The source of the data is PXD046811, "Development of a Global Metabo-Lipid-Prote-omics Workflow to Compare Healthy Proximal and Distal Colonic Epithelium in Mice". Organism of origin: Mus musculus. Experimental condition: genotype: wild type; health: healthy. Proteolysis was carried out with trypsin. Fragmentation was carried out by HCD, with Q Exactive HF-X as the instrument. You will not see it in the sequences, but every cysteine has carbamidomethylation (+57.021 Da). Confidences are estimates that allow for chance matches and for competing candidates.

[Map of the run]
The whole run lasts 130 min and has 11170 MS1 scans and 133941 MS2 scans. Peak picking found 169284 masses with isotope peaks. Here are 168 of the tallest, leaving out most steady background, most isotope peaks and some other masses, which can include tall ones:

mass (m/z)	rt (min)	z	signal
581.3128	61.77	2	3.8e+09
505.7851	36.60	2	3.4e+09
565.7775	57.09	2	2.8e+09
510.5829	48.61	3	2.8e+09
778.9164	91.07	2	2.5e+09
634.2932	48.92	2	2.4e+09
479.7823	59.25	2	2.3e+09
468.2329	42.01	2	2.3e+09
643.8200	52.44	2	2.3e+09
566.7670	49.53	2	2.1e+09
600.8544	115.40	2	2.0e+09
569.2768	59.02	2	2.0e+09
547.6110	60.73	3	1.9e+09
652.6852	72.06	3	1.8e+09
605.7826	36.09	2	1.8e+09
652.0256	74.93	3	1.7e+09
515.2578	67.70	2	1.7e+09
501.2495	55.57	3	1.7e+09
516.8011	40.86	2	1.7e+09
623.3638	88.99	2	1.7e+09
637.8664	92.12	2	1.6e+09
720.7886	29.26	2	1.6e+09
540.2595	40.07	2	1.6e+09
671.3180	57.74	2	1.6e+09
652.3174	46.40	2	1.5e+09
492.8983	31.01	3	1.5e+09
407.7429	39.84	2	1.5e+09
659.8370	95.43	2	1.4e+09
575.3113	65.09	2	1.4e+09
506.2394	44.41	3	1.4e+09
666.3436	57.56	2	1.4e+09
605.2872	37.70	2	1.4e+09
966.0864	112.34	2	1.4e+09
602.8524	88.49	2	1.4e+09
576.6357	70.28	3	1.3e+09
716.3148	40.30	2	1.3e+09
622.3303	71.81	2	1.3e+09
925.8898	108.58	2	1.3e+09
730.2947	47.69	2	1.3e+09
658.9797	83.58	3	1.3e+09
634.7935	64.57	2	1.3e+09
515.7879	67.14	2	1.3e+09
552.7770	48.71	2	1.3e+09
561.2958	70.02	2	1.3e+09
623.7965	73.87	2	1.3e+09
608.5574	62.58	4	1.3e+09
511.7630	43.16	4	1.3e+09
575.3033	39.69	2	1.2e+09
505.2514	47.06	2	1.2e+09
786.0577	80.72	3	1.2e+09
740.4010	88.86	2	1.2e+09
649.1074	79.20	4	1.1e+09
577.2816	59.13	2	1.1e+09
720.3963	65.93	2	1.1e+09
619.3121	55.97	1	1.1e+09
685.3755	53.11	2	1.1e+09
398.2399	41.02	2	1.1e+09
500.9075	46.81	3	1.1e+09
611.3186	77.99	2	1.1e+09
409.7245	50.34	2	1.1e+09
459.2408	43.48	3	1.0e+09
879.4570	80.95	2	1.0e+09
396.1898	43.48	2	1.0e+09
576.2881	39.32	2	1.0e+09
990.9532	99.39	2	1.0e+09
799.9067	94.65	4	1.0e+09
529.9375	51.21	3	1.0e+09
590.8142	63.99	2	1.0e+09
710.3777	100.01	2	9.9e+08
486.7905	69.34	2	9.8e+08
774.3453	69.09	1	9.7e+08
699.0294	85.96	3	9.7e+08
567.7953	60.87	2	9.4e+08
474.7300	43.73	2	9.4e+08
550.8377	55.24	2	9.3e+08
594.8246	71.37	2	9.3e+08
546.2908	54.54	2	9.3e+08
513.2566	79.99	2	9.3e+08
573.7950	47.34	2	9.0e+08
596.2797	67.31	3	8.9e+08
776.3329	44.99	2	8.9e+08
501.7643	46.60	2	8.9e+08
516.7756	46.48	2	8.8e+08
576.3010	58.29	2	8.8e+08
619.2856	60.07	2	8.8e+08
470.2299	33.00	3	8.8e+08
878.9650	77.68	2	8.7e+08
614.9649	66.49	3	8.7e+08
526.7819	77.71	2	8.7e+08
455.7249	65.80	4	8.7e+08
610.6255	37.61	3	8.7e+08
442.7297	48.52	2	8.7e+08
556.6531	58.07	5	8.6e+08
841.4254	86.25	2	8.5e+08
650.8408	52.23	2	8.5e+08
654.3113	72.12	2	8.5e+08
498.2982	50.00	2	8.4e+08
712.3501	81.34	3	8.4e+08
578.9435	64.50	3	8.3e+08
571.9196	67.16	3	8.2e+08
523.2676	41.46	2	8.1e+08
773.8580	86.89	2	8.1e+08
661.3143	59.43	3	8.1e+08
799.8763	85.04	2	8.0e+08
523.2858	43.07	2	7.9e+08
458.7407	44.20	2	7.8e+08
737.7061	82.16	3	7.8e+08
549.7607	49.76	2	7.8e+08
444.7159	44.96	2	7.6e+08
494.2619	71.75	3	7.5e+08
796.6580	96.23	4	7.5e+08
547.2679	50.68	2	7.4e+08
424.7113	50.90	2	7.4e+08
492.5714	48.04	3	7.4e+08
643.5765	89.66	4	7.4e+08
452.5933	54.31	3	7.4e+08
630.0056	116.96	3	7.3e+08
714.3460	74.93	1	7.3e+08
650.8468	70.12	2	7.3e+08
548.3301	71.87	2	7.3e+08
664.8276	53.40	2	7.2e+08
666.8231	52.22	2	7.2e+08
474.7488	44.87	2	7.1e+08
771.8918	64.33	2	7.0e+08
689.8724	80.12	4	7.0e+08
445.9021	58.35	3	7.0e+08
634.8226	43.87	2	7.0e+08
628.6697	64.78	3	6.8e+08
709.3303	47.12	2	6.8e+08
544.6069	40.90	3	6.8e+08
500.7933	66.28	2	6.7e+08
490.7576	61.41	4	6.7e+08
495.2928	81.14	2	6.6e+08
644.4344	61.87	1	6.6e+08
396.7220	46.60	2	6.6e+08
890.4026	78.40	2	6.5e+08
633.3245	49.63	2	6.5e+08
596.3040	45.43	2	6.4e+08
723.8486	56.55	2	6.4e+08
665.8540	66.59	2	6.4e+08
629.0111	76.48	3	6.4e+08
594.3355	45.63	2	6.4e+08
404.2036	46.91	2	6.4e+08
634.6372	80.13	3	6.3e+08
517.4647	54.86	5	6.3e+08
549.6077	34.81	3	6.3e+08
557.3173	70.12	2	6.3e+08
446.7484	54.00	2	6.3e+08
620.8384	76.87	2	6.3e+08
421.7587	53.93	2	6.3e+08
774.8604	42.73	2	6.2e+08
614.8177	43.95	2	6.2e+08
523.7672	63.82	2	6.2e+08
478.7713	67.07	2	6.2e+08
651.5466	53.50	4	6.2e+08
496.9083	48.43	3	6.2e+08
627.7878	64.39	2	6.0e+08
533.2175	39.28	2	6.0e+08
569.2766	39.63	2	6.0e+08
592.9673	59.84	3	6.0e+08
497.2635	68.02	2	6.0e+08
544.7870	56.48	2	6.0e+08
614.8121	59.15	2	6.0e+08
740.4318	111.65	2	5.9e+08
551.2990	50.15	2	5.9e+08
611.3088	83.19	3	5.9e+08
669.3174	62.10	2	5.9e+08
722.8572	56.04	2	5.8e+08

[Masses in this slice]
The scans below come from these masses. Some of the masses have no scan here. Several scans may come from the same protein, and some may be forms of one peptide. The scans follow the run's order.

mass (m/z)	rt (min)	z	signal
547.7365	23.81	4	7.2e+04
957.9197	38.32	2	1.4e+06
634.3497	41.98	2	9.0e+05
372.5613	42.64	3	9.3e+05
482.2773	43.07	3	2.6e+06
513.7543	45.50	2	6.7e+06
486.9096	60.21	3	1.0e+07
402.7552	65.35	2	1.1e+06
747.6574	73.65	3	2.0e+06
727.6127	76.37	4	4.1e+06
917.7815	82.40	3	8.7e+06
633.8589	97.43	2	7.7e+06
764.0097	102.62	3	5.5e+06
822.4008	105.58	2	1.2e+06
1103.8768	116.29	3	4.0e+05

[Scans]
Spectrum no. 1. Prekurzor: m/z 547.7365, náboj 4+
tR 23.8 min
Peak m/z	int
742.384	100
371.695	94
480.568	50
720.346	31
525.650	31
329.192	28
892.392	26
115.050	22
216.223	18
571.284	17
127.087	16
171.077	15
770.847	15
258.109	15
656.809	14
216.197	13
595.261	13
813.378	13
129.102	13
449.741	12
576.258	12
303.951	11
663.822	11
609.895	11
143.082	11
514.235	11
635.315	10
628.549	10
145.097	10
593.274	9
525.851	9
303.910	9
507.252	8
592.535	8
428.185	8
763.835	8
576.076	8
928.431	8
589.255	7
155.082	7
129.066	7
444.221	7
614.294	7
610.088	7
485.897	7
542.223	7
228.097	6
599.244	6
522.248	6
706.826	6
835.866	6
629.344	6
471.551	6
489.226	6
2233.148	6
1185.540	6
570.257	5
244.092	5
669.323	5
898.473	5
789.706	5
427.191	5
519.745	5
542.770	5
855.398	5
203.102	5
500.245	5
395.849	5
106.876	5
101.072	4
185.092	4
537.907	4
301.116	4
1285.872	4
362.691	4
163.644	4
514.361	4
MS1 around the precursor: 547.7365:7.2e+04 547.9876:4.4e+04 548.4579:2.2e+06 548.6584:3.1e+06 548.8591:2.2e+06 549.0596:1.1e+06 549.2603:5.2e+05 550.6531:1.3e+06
Candidate sequences: unknown

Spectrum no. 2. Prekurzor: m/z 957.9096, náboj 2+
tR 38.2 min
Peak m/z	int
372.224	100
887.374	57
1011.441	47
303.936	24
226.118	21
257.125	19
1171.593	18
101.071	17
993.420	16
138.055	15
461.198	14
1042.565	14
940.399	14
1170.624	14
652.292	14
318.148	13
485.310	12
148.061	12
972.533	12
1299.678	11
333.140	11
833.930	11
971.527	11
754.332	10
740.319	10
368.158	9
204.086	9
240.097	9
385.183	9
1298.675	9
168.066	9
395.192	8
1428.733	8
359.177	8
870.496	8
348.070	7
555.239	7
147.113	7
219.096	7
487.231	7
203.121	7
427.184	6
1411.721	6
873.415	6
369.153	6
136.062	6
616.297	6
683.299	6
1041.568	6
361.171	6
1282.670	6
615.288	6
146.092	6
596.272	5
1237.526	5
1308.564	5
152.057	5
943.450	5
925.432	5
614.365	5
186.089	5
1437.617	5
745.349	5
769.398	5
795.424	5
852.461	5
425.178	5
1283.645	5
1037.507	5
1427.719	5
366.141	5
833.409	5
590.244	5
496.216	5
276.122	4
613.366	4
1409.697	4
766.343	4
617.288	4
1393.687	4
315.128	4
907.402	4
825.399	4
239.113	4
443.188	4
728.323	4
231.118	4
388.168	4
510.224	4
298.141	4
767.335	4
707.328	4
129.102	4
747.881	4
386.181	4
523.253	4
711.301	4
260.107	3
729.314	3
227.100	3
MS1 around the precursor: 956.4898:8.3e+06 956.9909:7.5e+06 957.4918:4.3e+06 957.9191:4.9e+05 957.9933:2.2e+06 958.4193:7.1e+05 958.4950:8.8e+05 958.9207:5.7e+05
Candidate sequences: unidentified
Part of the spectrum fits: VMQQQQQATQQQLPQK (2+), giving y1 147.113, b2 231.118, b3 359.177, y3 372.224, y4 485.310, b4 487.231, y5 613.366, b5 615.288, y9 1041.568

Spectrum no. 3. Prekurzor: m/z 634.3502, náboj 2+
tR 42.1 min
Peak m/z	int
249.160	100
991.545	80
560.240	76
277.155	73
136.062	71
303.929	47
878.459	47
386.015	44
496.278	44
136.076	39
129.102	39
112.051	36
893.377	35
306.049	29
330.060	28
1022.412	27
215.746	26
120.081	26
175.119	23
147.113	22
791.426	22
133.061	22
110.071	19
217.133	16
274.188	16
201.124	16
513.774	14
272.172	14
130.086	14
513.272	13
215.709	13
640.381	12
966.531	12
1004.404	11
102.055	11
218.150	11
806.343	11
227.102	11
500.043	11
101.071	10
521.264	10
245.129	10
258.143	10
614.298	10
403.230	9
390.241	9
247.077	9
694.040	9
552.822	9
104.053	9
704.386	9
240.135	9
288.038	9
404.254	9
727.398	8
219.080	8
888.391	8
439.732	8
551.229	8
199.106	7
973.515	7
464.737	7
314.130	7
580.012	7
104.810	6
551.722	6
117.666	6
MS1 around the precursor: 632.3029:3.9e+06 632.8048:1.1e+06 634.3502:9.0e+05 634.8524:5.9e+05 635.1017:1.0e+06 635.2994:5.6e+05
Candidate sequences: {"YILSSGKDSVAK": 0.99}
From: Cleavage stimulation factor subunit 1 (Cstf1, Q99LC2)
Identified fragments:
y1-18: 129.102
y1-17: 130.086
imm(Y): 136.076
y1: 147.113
y2-17: 201.124
y2: 218.150
SVA-18 internal: 240.135
a2: 249.160
SVA internal: 258.143
b2: 277.155
b3: 390.241
y4: 404.254
y9^2: 439.732
y10^2: 496.278
y11^2: 552.822
y7: 704.386
y8: 791.426
y9: 878.459
y10: 991.545

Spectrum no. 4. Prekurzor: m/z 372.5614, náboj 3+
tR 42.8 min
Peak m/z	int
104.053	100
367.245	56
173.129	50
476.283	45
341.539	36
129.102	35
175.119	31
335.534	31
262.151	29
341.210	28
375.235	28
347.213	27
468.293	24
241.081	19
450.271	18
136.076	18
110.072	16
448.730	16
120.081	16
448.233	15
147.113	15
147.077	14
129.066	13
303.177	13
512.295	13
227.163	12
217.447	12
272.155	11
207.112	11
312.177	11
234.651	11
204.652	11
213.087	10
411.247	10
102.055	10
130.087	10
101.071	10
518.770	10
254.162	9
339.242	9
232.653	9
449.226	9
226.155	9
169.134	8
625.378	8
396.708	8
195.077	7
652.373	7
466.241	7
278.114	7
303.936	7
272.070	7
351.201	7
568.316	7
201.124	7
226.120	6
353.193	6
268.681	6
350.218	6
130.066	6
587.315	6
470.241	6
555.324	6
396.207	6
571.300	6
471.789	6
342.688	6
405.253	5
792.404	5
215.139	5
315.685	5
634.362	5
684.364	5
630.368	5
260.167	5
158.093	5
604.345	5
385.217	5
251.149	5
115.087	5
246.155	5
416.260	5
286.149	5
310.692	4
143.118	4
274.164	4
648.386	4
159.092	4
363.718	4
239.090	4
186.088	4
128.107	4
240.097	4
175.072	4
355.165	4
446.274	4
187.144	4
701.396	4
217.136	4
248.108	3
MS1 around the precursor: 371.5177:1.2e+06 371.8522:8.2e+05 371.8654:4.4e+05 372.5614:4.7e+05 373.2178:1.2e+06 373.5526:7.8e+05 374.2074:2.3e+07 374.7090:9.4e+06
Candidate sequences: {"RPLPPSPPVR": 0.99}
From: Gamma-interferon-inducible lysosomal thiol reductase (Ifi30, Q9ESY9)
Identified fragments:
y1-17: 158.093
y1: 175.119
b4^2: 232.653
y4^2: 234.651
b2: 254.162
b6-18^2: 315.685
b3-17: 350.218
b3: 367.245
y4: 468.293
y5: 555.324
b6-18: 630.368
y6-18: 634.362
b6: 648.386
y6: 652.373

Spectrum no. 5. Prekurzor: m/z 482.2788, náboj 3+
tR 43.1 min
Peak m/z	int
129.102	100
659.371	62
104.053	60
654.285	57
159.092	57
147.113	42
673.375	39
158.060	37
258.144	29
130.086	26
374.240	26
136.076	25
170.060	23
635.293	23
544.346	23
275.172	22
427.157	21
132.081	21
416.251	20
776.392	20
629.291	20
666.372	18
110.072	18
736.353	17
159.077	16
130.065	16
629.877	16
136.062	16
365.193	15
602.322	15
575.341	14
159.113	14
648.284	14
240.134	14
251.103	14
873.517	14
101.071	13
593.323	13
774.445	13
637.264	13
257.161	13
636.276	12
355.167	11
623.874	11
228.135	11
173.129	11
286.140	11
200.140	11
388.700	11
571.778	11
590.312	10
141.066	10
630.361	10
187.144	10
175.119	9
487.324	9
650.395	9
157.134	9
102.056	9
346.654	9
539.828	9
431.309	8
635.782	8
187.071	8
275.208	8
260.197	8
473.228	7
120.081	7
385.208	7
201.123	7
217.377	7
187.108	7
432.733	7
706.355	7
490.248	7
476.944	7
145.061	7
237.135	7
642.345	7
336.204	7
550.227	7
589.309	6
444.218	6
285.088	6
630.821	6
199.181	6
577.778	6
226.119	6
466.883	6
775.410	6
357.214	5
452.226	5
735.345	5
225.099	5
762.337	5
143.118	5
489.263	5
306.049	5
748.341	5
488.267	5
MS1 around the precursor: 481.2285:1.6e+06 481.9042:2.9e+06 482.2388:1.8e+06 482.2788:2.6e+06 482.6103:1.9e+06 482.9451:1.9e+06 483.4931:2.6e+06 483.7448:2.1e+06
Candidate sequences: {"VSGSQIVDIDKRK": 0.70}
From: Gamma-aminobutyric acid receptor-associated protein-like 2 (Gabarapl2, P60521), if the peptide is right
Identified fragments:
imm(Q): 101.071
y1-18: 129.102
y1-17: 130.086
y1: 147.113
a2: 159.113
b2: 187.108
b3-18: 226.119
y3: 431.309
y12^2: 673.375
y6: 774.445
y7: 873.517

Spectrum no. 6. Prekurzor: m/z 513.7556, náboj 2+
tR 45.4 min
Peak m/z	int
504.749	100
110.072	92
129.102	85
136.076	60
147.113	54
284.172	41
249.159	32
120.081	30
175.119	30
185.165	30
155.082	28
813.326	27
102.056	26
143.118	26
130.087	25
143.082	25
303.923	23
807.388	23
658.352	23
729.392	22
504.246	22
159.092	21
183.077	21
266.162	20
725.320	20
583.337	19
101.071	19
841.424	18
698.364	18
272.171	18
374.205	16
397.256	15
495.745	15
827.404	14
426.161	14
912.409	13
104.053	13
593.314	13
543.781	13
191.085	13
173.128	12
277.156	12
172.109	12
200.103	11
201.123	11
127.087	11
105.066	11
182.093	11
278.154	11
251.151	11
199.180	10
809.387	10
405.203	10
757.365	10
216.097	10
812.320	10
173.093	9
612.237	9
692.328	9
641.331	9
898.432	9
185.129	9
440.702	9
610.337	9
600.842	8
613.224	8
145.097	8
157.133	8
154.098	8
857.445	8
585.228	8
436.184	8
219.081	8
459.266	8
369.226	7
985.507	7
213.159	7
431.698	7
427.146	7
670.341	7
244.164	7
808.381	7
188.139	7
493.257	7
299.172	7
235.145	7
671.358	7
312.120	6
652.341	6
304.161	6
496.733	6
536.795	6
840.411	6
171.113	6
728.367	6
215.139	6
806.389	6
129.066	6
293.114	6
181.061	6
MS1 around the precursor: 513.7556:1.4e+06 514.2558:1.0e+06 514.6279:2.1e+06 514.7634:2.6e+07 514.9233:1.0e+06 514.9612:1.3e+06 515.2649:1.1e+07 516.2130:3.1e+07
Candidate sequences: {"QAEDWLHK": 0.99}
From: Elongation factor Ts, mitochondrial (Tsfm, Q9CZR8)
Identified fragments:
a1: 101.071
imm(E): 102.056
imm(H): 110.072
y1-18: 129.102
y1-17: 130.087
y1: 147.113
imm(W): 159.092
a2: 172.109
b2-18: 182.093
b2-17: 183.077
b2: 200.103
y2-18: 266.162
y2: 284.172
b3-17: 312.120
y3: 397.256
y6-18^2: 405.203
b4-18: 426.161
b4-17: 427.146
b7-18^2: 431.698
b7^2: 440.702
precursor-18^2: 504.749
y4: 583.337
b5-18: 612.237
b5-17: 613.224
y5: 698.364
b6-18: 725.320
y6-18: 809.387
y6: 827.404
y7: 898.432

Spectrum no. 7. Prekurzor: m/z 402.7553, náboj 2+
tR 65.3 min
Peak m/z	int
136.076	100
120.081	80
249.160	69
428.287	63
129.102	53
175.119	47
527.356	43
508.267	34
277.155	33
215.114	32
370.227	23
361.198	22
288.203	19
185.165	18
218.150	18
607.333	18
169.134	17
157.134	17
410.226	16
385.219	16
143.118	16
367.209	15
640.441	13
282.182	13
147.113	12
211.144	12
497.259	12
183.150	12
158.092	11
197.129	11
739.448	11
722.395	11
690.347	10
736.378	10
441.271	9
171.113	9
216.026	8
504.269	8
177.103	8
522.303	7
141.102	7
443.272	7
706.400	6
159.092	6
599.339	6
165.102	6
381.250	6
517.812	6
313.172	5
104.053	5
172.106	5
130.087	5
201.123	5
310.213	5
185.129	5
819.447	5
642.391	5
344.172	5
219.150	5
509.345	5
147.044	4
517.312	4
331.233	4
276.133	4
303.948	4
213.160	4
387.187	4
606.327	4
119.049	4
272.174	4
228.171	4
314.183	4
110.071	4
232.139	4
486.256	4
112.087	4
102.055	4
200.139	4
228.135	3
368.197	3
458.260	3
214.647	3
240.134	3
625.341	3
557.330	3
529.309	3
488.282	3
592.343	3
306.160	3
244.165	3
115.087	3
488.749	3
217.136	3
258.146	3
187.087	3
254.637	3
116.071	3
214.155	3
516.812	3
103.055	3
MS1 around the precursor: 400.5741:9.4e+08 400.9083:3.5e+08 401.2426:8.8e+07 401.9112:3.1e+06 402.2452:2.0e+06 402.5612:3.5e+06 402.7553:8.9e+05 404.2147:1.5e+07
Candidate sequences: unassigned

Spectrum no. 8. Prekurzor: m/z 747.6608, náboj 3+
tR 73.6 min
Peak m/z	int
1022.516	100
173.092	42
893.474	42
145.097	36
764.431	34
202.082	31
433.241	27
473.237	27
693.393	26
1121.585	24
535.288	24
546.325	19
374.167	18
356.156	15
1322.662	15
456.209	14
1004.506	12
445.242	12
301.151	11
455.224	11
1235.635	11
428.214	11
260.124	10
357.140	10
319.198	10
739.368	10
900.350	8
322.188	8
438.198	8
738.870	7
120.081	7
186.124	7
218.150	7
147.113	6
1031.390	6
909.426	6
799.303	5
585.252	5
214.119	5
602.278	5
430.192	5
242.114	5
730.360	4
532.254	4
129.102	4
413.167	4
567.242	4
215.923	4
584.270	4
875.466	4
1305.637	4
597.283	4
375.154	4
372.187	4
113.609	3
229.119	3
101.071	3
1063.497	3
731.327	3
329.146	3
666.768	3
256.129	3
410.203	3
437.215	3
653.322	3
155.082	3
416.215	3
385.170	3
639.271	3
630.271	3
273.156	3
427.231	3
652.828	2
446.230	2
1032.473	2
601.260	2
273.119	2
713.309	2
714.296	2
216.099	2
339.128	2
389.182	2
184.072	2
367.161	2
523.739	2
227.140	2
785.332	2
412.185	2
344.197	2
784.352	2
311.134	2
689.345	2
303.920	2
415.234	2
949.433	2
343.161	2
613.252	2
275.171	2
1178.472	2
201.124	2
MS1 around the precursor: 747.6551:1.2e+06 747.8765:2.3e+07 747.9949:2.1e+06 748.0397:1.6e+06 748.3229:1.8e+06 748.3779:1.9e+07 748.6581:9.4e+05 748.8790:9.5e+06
Candidate sequences: {"CIVHSPTNPGFMTCSDDFR": 0.90}
From: Cleavage stimulation factor subunit 1 (Cstf1, Q99LC2)
Identified fragments:
imm(F): 120.081
y5-18^2: 311.134
y2: 322.188
y3: 437.215
b10-17^2: 523.739
b10^2: 532.254
b5: 597.283
y5: 639.271
y11^2: 666.768
b13-17^2: 713.309
y6: 799.303
y7: 900.350
b8: 909.426
y8: 1031.390
b10: 1063.497
y9: 1178.472
Likely co-fragmented peptide: TASNVEEAFINTAK (2+), giving y1 147.113, b2 173.092, y2 218.150, b3 260.124, y3 319.198, b4 374.167, y4 433.241, b5 473.237, y5 546.325, b6 602.278, y6 693.393, y7 764.431, y8 893.474, b9 949.433, y9 1022.516, y10 1121.585, y11 1235.635, y12 1322.662

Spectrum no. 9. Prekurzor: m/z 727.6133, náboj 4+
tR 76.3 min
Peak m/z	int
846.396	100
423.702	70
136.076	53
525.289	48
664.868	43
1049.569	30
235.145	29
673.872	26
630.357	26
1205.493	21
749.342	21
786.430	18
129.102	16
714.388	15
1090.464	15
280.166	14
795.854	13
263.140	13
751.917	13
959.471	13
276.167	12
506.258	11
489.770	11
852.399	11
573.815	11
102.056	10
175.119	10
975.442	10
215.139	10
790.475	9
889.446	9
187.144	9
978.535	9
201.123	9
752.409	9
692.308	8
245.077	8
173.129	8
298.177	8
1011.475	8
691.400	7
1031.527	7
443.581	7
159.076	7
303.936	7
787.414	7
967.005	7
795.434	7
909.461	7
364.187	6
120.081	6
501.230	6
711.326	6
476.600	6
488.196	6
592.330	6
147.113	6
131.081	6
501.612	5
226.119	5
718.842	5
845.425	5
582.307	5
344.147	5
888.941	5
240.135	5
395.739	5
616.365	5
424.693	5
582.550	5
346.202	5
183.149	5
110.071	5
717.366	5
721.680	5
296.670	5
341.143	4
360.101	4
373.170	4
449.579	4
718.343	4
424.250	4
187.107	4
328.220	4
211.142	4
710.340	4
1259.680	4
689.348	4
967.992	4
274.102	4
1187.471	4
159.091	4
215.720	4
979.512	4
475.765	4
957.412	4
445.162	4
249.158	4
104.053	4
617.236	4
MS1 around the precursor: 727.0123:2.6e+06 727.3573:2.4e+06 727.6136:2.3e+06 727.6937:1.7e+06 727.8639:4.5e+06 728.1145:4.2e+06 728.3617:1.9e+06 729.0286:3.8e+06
Candidate sequences: {"RLGQHVVGMAPLSVGSLDDEPGGETETR": 0.99}
From: Elongation factor Ts, mitochondrial (Tsfm, Q9CZR8)
Identified fragments:
imm(E): 102.056
imm(M): 104.053
imm(H): 110.071
LS-28 internal: 173.129
y1: 175.119
SV internal: 187.107
LS internal: 201.123
DE internal: 245.077
y2: 276.167
PLS-18 internal: 280.166
b5^2: 296.670
PLS internal: 298.177
LDD internal: 344.147
b6^2: 346.202
DDE internal: 360.101
GSLD internal: 373.170
b7^2: 395.739
y8^2: 423.702
b8^2: 424.250
b13^3: 449.579
b9^2: 489.770
b15^3: 501.612
y4: 506.258
b10^2: 525.289
b11^2: 573.815
b5: 592.330
b12^2: 630.357
b13-18^2: 664.868
b13^2: 673.872
b6: 691.400
y7: 749.342
b15^2: 751.917
b16-18^2: 786.430
b7: 790.475
b16^2: 795.434
y8: 846.396
b19^2: 967.005
y9: 975.442
b9: 978.535
b20^2: 1031.527
b10: 1049.569
y10: 1090.464
y11: 1205.493

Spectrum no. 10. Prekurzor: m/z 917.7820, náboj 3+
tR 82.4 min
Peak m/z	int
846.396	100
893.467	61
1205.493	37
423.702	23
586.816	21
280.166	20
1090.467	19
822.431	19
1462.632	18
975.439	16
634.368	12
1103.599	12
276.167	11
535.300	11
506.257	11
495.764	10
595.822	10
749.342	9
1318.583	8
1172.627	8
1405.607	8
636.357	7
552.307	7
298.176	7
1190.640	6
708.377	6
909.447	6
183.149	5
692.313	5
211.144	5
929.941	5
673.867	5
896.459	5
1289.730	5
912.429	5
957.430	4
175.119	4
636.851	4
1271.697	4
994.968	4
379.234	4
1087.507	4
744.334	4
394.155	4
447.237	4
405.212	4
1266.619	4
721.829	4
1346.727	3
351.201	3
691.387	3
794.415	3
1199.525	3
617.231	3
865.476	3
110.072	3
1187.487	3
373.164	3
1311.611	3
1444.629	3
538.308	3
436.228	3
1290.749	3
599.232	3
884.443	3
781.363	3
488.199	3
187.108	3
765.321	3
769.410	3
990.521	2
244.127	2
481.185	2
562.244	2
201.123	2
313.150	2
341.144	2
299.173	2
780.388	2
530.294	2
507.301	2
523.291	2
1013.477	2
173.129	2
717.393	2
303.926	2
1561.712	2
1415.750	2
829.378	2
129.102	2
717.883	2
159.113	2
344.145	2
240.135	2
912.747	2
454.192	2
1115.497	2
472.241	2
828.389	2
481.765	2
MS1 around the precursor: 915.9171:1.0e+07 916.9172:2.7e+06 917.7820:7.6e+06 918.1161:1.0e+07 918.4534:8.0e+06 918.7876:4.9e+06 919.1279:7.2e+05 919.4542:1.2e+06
Relative to scan 9, this peptide measures about 156.10 Da lighter. Recurring here: that scan's y2, y4, y7, y8, y8^2, y9, y10 and y11. Moved by the same mass: scan 9's b5 to 436.228 (b4 here), b6 to 535.300 (b5 here), b7 to 634.368 (b6 here), b9 to 822.431 (b8 here), b10 to 893.467 (b9 here).
Candidate sequences: {"LGQHVVGMAPLSVGSLDDEPGGETETR": 0.99}
From: Elongation factor Ts, mitochondrial (Tsfm, Q9CZR8)
Identified fragments:
imm(H): 110.072
SV-28 internal: 159.113
LS-28 internal: 173.129
y1: 175.119
PL-28 internal: 183.149
SV internal: 187.108
LS internal: 201.123
PL internal: 211.144
SVG internal: 244.127
y2: 276.167
PLS-18 internal: 280.166
PLS internal: 298.176
b3: 299.173
EPGG internal: 341.144
LDD internal: 344.145
y3: 405.212
y8^2: 423.702
b4: 436.228
b9^2: 447.237
b10^2: 495.764
y4: 506.257
a5: 507.301
b5: 535.300
b11^2: 552.307
b12-18^2: 586.816
b12^2: 595.822
b6: 634.368
b13-18^2: 636.357
b14^2: 673.867
b7: 691.387
b15-18^2: 708.377
y7: 749.342
b8: 822.431
y8-18: 828.389
y8: 846.396
a9: 865.476
b9: 893.467
y18^2: 929.941
y9-18: 957.430
y9: 975.439
b10: 990.521
y10: 1090.467
b11: 1103.599
b12-18: 1172.627
y11-18: 1187.487
b12: 1190.640
y11: 1205.493
b13-18: 1271.697
y12: 1318.583
b14: 1346.727
y13: 1405.607
b15-18: 1415.750
y14-18: 1444.629
y14: 1462.632
y15: 1561.712

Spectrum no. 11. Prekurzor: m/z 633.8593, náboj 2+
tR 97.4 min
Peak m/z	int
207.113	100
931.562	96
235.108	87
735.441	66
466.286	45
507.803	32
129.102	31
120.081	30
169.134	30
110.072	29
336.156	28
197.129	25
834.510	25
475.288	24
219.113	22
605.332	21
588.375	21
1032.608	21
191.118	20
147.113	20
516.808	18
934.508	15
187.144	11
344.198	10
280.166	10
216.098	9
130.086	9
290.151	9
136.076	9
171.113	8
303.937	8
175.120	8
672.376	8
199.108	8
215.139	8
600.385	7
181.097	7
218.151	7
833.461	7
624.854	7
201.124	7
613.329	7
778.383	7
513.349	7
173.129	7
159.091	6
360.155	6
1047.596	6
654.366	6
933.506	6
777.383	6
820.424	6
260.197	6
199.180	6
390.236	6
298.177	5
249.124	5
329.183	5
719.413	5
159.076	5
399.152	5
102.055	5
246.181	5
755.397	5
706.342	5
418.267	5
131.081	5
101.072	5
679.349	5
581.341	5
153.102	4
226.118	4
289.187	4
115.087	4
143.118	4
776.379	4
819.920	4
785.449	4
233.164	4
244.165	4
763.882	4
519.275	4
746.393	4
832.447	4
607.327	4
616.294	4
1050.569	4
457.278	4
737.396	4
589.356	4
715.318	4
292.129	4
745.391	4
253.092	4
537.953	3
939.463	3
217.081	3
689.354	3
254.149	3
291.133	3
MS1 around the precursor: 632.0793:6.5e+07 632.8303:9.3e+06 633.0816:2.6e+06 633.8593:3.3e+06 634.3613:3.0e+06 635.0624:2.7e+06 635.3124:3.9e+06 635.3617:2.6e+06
Candidate sequences: {"SFTPVFLGSALK": 0.99}
From: Elongation factor G, mitochondrial (Gfm1, Q8K0D5)
Identified fragments:
imm(F): 120.081
y1-18: 129.102
y1-17: 130.086
SA-28 internal: 131.081
LG-28 internal: 143.118
y1: 147.113
SA internal: 159.076
PV-28 internal: 169.134
LG internal: 171.113
TP-18 internal: 181.097
PV internal: 197.129
TP internal: 199.108
a2: 207.113
GSA internal: 216.098
b2: 235.108
FT internal: 249.124
y2: 260.197
TPV-18 internal: 280.166
TPV internal: 298.177
LGSA internal: 329.183
b3: 336.156
PVF internal: 344.198
y4: 418.267
y5-18: 457.278
y9^2: 466.286
y5: 475.288
y10-18^2: 507.803
y10^2: 516.808
y11-18^2: 581.341
y6: 588.375
precursor-18^2: 624.854
b6: 679.349
y7: 735.441
y8: 834.510
y9: 931.562
y10: 1032.608

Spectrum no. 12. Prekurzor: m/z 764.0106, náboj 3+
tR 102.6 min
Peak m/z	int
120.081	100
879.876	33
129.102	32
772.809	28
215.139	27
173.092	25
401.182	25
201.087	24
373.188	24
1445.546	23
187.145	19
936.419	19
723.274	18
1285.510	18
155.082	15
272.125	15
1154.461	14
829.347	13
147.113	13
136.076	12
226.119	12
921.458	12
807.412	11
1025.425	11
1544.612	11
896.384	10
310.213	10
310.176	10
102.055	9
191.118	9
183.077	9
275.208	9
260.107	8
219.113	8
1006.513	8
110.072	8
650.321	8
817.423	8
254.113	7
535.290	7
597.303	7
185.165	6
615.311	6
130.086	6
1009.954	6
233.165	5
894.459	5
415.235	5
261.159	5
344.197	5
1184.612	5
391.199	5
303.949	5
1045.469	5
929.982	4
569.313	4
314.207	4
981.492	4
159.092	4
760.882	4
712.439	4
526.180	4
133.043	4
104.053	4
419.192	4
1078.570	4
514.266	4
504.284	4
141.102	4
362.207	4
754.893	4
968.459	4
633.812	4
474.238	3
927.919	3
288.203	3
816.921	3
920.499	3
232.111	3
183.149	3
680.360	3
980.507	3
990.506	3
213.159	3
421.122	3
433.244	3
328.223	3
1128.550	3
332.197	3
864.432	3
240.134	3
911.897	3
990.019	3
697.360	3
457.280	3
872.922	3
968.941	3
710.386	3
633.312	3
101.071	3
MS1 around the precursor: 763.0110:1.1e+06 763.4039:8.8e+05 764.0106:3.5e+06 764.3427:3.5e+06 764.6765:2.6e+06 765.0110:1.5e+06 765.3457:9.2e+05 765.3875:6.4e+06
Candidate sequences: {"EAAFLTIVCMEEMDDMEKK": 0.99}
From: Gamma-interferon-inducible lysosomal thiol reductase (Ifi30, Q9ESY9)
Identified fragments:
a1: 102.055
imm(M): 104.053
imm(F): 120.081
y1-18: 129.102
y1-17: 130.086
imm(C(cam)): 133.043
y1: 147.113
a2: 173.092
b2-18: 183.077
IV-28 internal: 185.165
LT-28 internal: 187.145
AF-28 internal: 191.118
b2: 201.087
IV internal: 213.159
LT internal: 215.139
AF internal: 219.113
VC-28 internal: 232.111
FL-28 internal: 233.165
b3-18: 254.113
VC internal: 260.107
FL internal: 261.159
b3: 272.125
y2: 275.208
LTI-18 internal: 310.213
TIV internal: 314.207
LTI internal: 328.223
AFL internal: 332.197
FLT-18 internal: 344.197
FLT internal: 362.207
IVC internal: 373.188
a4: 391.199
b4-18: 401.182
b4: 419.192
CME internal: 421.122
AFLT internal: 433.244
TIVC internal: 474.238
b5-18: 514.266
y4: 535.290
b6-18: 615.311
y5: 650.321
y11^2: 723.274
y12^2: 772.809
y13^2: 829.347
y14^2: 879.876
y7: 896.384
y15^2: 936.419
y16^2: 1009.954
y8: 1025.425
y17^2: 1045.469
y9: 1154.461
y10: 1285.510
y11: 1445.546
y12: 1544.612

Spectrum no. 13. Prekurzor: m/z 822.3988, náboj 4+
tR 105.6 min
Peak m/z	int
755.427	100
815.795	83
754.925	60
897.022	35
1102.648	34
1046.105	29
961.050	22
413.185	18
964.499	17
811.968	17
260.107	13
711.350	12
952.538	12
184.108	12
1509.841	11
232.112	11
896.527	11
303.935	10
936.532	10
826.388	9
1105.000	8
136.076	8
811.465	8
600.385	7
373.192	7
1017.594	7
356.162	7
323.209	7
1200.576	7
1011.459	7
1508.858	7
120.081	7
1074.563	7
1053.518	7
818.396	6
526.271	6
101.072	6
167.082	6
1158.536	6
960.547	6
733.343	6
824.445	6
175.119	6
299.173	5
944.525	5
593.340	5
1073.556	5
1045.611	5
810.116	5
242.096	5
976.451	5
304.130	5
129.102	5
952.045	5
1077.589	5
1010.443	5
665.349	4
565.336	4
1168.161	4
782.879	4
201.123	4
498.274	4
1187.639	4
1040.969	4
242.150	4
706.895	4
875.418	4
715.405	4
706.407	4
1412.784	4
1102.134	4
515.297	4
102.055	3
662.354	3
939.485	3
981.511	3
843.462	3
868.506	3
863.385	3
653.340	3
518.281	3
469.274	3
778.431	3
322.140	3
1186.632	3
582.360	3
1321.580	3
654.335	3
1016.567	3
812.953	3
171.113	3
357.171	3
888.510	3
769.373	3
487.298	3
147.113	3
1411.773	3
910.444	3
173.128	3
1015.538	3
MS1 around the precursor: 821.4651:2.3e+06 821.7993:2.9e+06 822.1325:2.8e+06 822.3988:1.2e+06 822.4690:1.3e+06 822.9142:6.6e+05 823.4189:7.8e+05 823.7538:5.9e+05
Candidate sequences: {"AAAADHRQELIECVANSDEQLGELFLEEK via the M+1 peak": 0.90}
From: Elongation factor G, mitochondrial (Gfm1, Q8K0D5)
Identified fragments:
imm(Q): 101.072
imm(E): 102.055
imm(F): 120.081
y1-18: 129.102
y1: 147.113
y4: 518.281
y5: 665.349
b13^2: 733.343
y6: 778.431
b14^2: 782.879
b15^2: 818.396
b16^2: 875.418
y8: 964.499
b18^2: 976.451
b19^2: 1040.969
y9: 1077.589
b20^2: 1105.000
y10-18: 1187.639

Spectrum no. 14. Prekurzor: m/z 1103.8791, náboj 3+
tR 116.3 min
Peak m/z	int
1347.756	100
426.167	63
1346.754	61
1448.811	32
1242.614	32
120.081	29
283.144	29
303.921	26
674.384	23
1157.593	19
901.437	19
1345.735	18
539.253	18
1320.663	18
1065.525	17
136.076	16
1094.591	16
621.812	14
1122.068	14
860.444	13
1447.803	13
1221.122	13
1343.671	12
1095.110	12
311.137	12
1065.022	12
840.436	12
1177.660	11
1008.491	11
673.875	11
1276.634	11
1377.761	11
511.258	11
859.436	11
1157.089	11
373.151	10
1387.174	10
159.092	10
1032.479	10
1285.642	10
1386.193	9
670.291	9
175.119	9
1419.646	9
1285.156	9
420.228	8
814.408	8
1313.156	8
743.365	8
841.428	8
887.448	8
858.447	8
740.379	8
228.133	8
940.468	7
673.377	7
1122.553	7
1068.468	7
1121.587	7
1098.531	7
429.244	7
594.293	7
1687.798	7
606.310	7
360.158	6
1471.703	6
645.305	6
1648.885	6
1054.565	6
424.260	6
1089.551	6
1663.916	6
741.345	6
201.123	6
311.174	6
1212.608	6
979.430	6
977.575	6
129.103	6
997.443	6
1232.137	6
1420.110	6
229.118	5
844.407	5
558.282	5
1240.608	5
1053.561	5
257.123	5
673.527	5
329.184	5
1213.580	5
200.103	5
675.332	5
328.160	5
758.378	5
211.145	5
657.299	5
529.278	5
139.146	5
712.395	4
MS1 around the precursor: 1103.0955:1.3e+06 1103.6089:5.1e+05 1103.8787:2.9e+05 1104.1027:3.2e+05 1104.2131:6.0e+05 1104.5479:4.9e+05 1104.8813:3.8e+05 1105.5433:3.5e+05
Candidate sequences: {"FYDLMAQQAILSLQSEQTPLMSAHWCLK": 0.99}
From: Nucleoporin Nup37 (Nup37, Q9CWU9)
Identified fragments:
imm(F): 120.081
y1-18: 129.103
imm(Y): 136.076
imm(W): 159.092
a2: 283.144
b2: 311.137
SLQ-18 internal: 311.174
AQQ internal: 328.160
SLQ internal: 329.184
DLM internal: 360.158
y3: 420.228
b3: 426.167
a4: 511.258
b4: 539.253
y4: 606.310
y10^2: 621.812
b5: 670.291
y5: 743.365
y6: 814.408
y14^2: 844.407
y7: 901.437
b8-18: 979.430
b8: 997.443
y17^2: 1008.491
y8: 1032.479
y18^2: 1065.022
y18^2+i: 1065.525
b9: 1068.468
y19^2: 1121.587
y20^2: 1157.089
y20^2+i: 1157.593
y21-17^2: 1212.608
y21^2: 1221.122
y10: 1242.614
b11-18: 1276.634
y22^2: 1285.156
y23^2: 1320.663
y11: 1343.671
y24^2: 1386.193
y12: 1471.703
y14: 1687.798

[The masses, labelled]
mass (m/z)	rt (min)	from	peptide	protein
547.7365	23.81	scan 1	unlabelled	-
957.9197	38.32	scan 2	unlabelled	-
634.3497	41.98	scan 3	YILSSGKDSVAK	Cstf1
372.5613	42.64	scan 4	RPLPPSPPVR	Ifi30
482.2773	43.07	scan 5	VSGSQIVDIDKRK (uncertain)	Gabarapl2, if the peptide is right
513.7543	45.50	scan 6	QAEDWLHK	Tsfm
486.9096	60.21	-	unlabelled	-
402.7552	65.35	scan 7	unlabelled	-
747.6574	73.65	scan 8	CIVHSPTNPGFMTCSDDFR	Cstf1
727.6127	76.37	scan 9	RLGQHVVGMAPLSVGSLDDEPGGETETR	Tsfm
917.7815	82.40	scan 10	LGQHVVGMAPLSVGSLDDEPGGETETR	Tsfm
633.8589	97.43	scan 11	SFTPVFLGSALK	Gfm1
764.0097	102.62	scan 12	EAAFLTIVCMEEMDDMEKK	Ifi30
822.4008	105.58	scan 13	AAAADHRQELIECVANSDEQLGELFLEEK via the M+1 peak	Gfm1
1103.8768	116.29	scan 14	FYDLMAQQAILSLQSEQTPLMSAHWCLK	Nup37

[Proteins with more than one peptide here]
- Scans 3 and 8: 2 peptides of Cleavage stimulation factor subunit 1 (Cstf1, Q99LC2). These scans cover residues 320-331 and 402-420 of its 431 residues.
- Scans 4 and 12: 2 peptides of Gamma-interferon-inducible lysosomal thiol reductase (Ifi30, Q9ESY9). These scans cover residues 51-60 and 137-155 of its 248 residues.
- Scans 6, 9 and 10: 3 peptides of Elongation factor Ts, mitochondrial (Tsfm, Q9CZR8). These scans cover residues 76-83 and 254-281 of its 324 residues.
- Scans 11 and 13: 2 peptides of Elongation factor G, mitochondrial (Gfm1, Q8K0D5). These scans cover residues 245-273 and 292-303 of its 751 residues.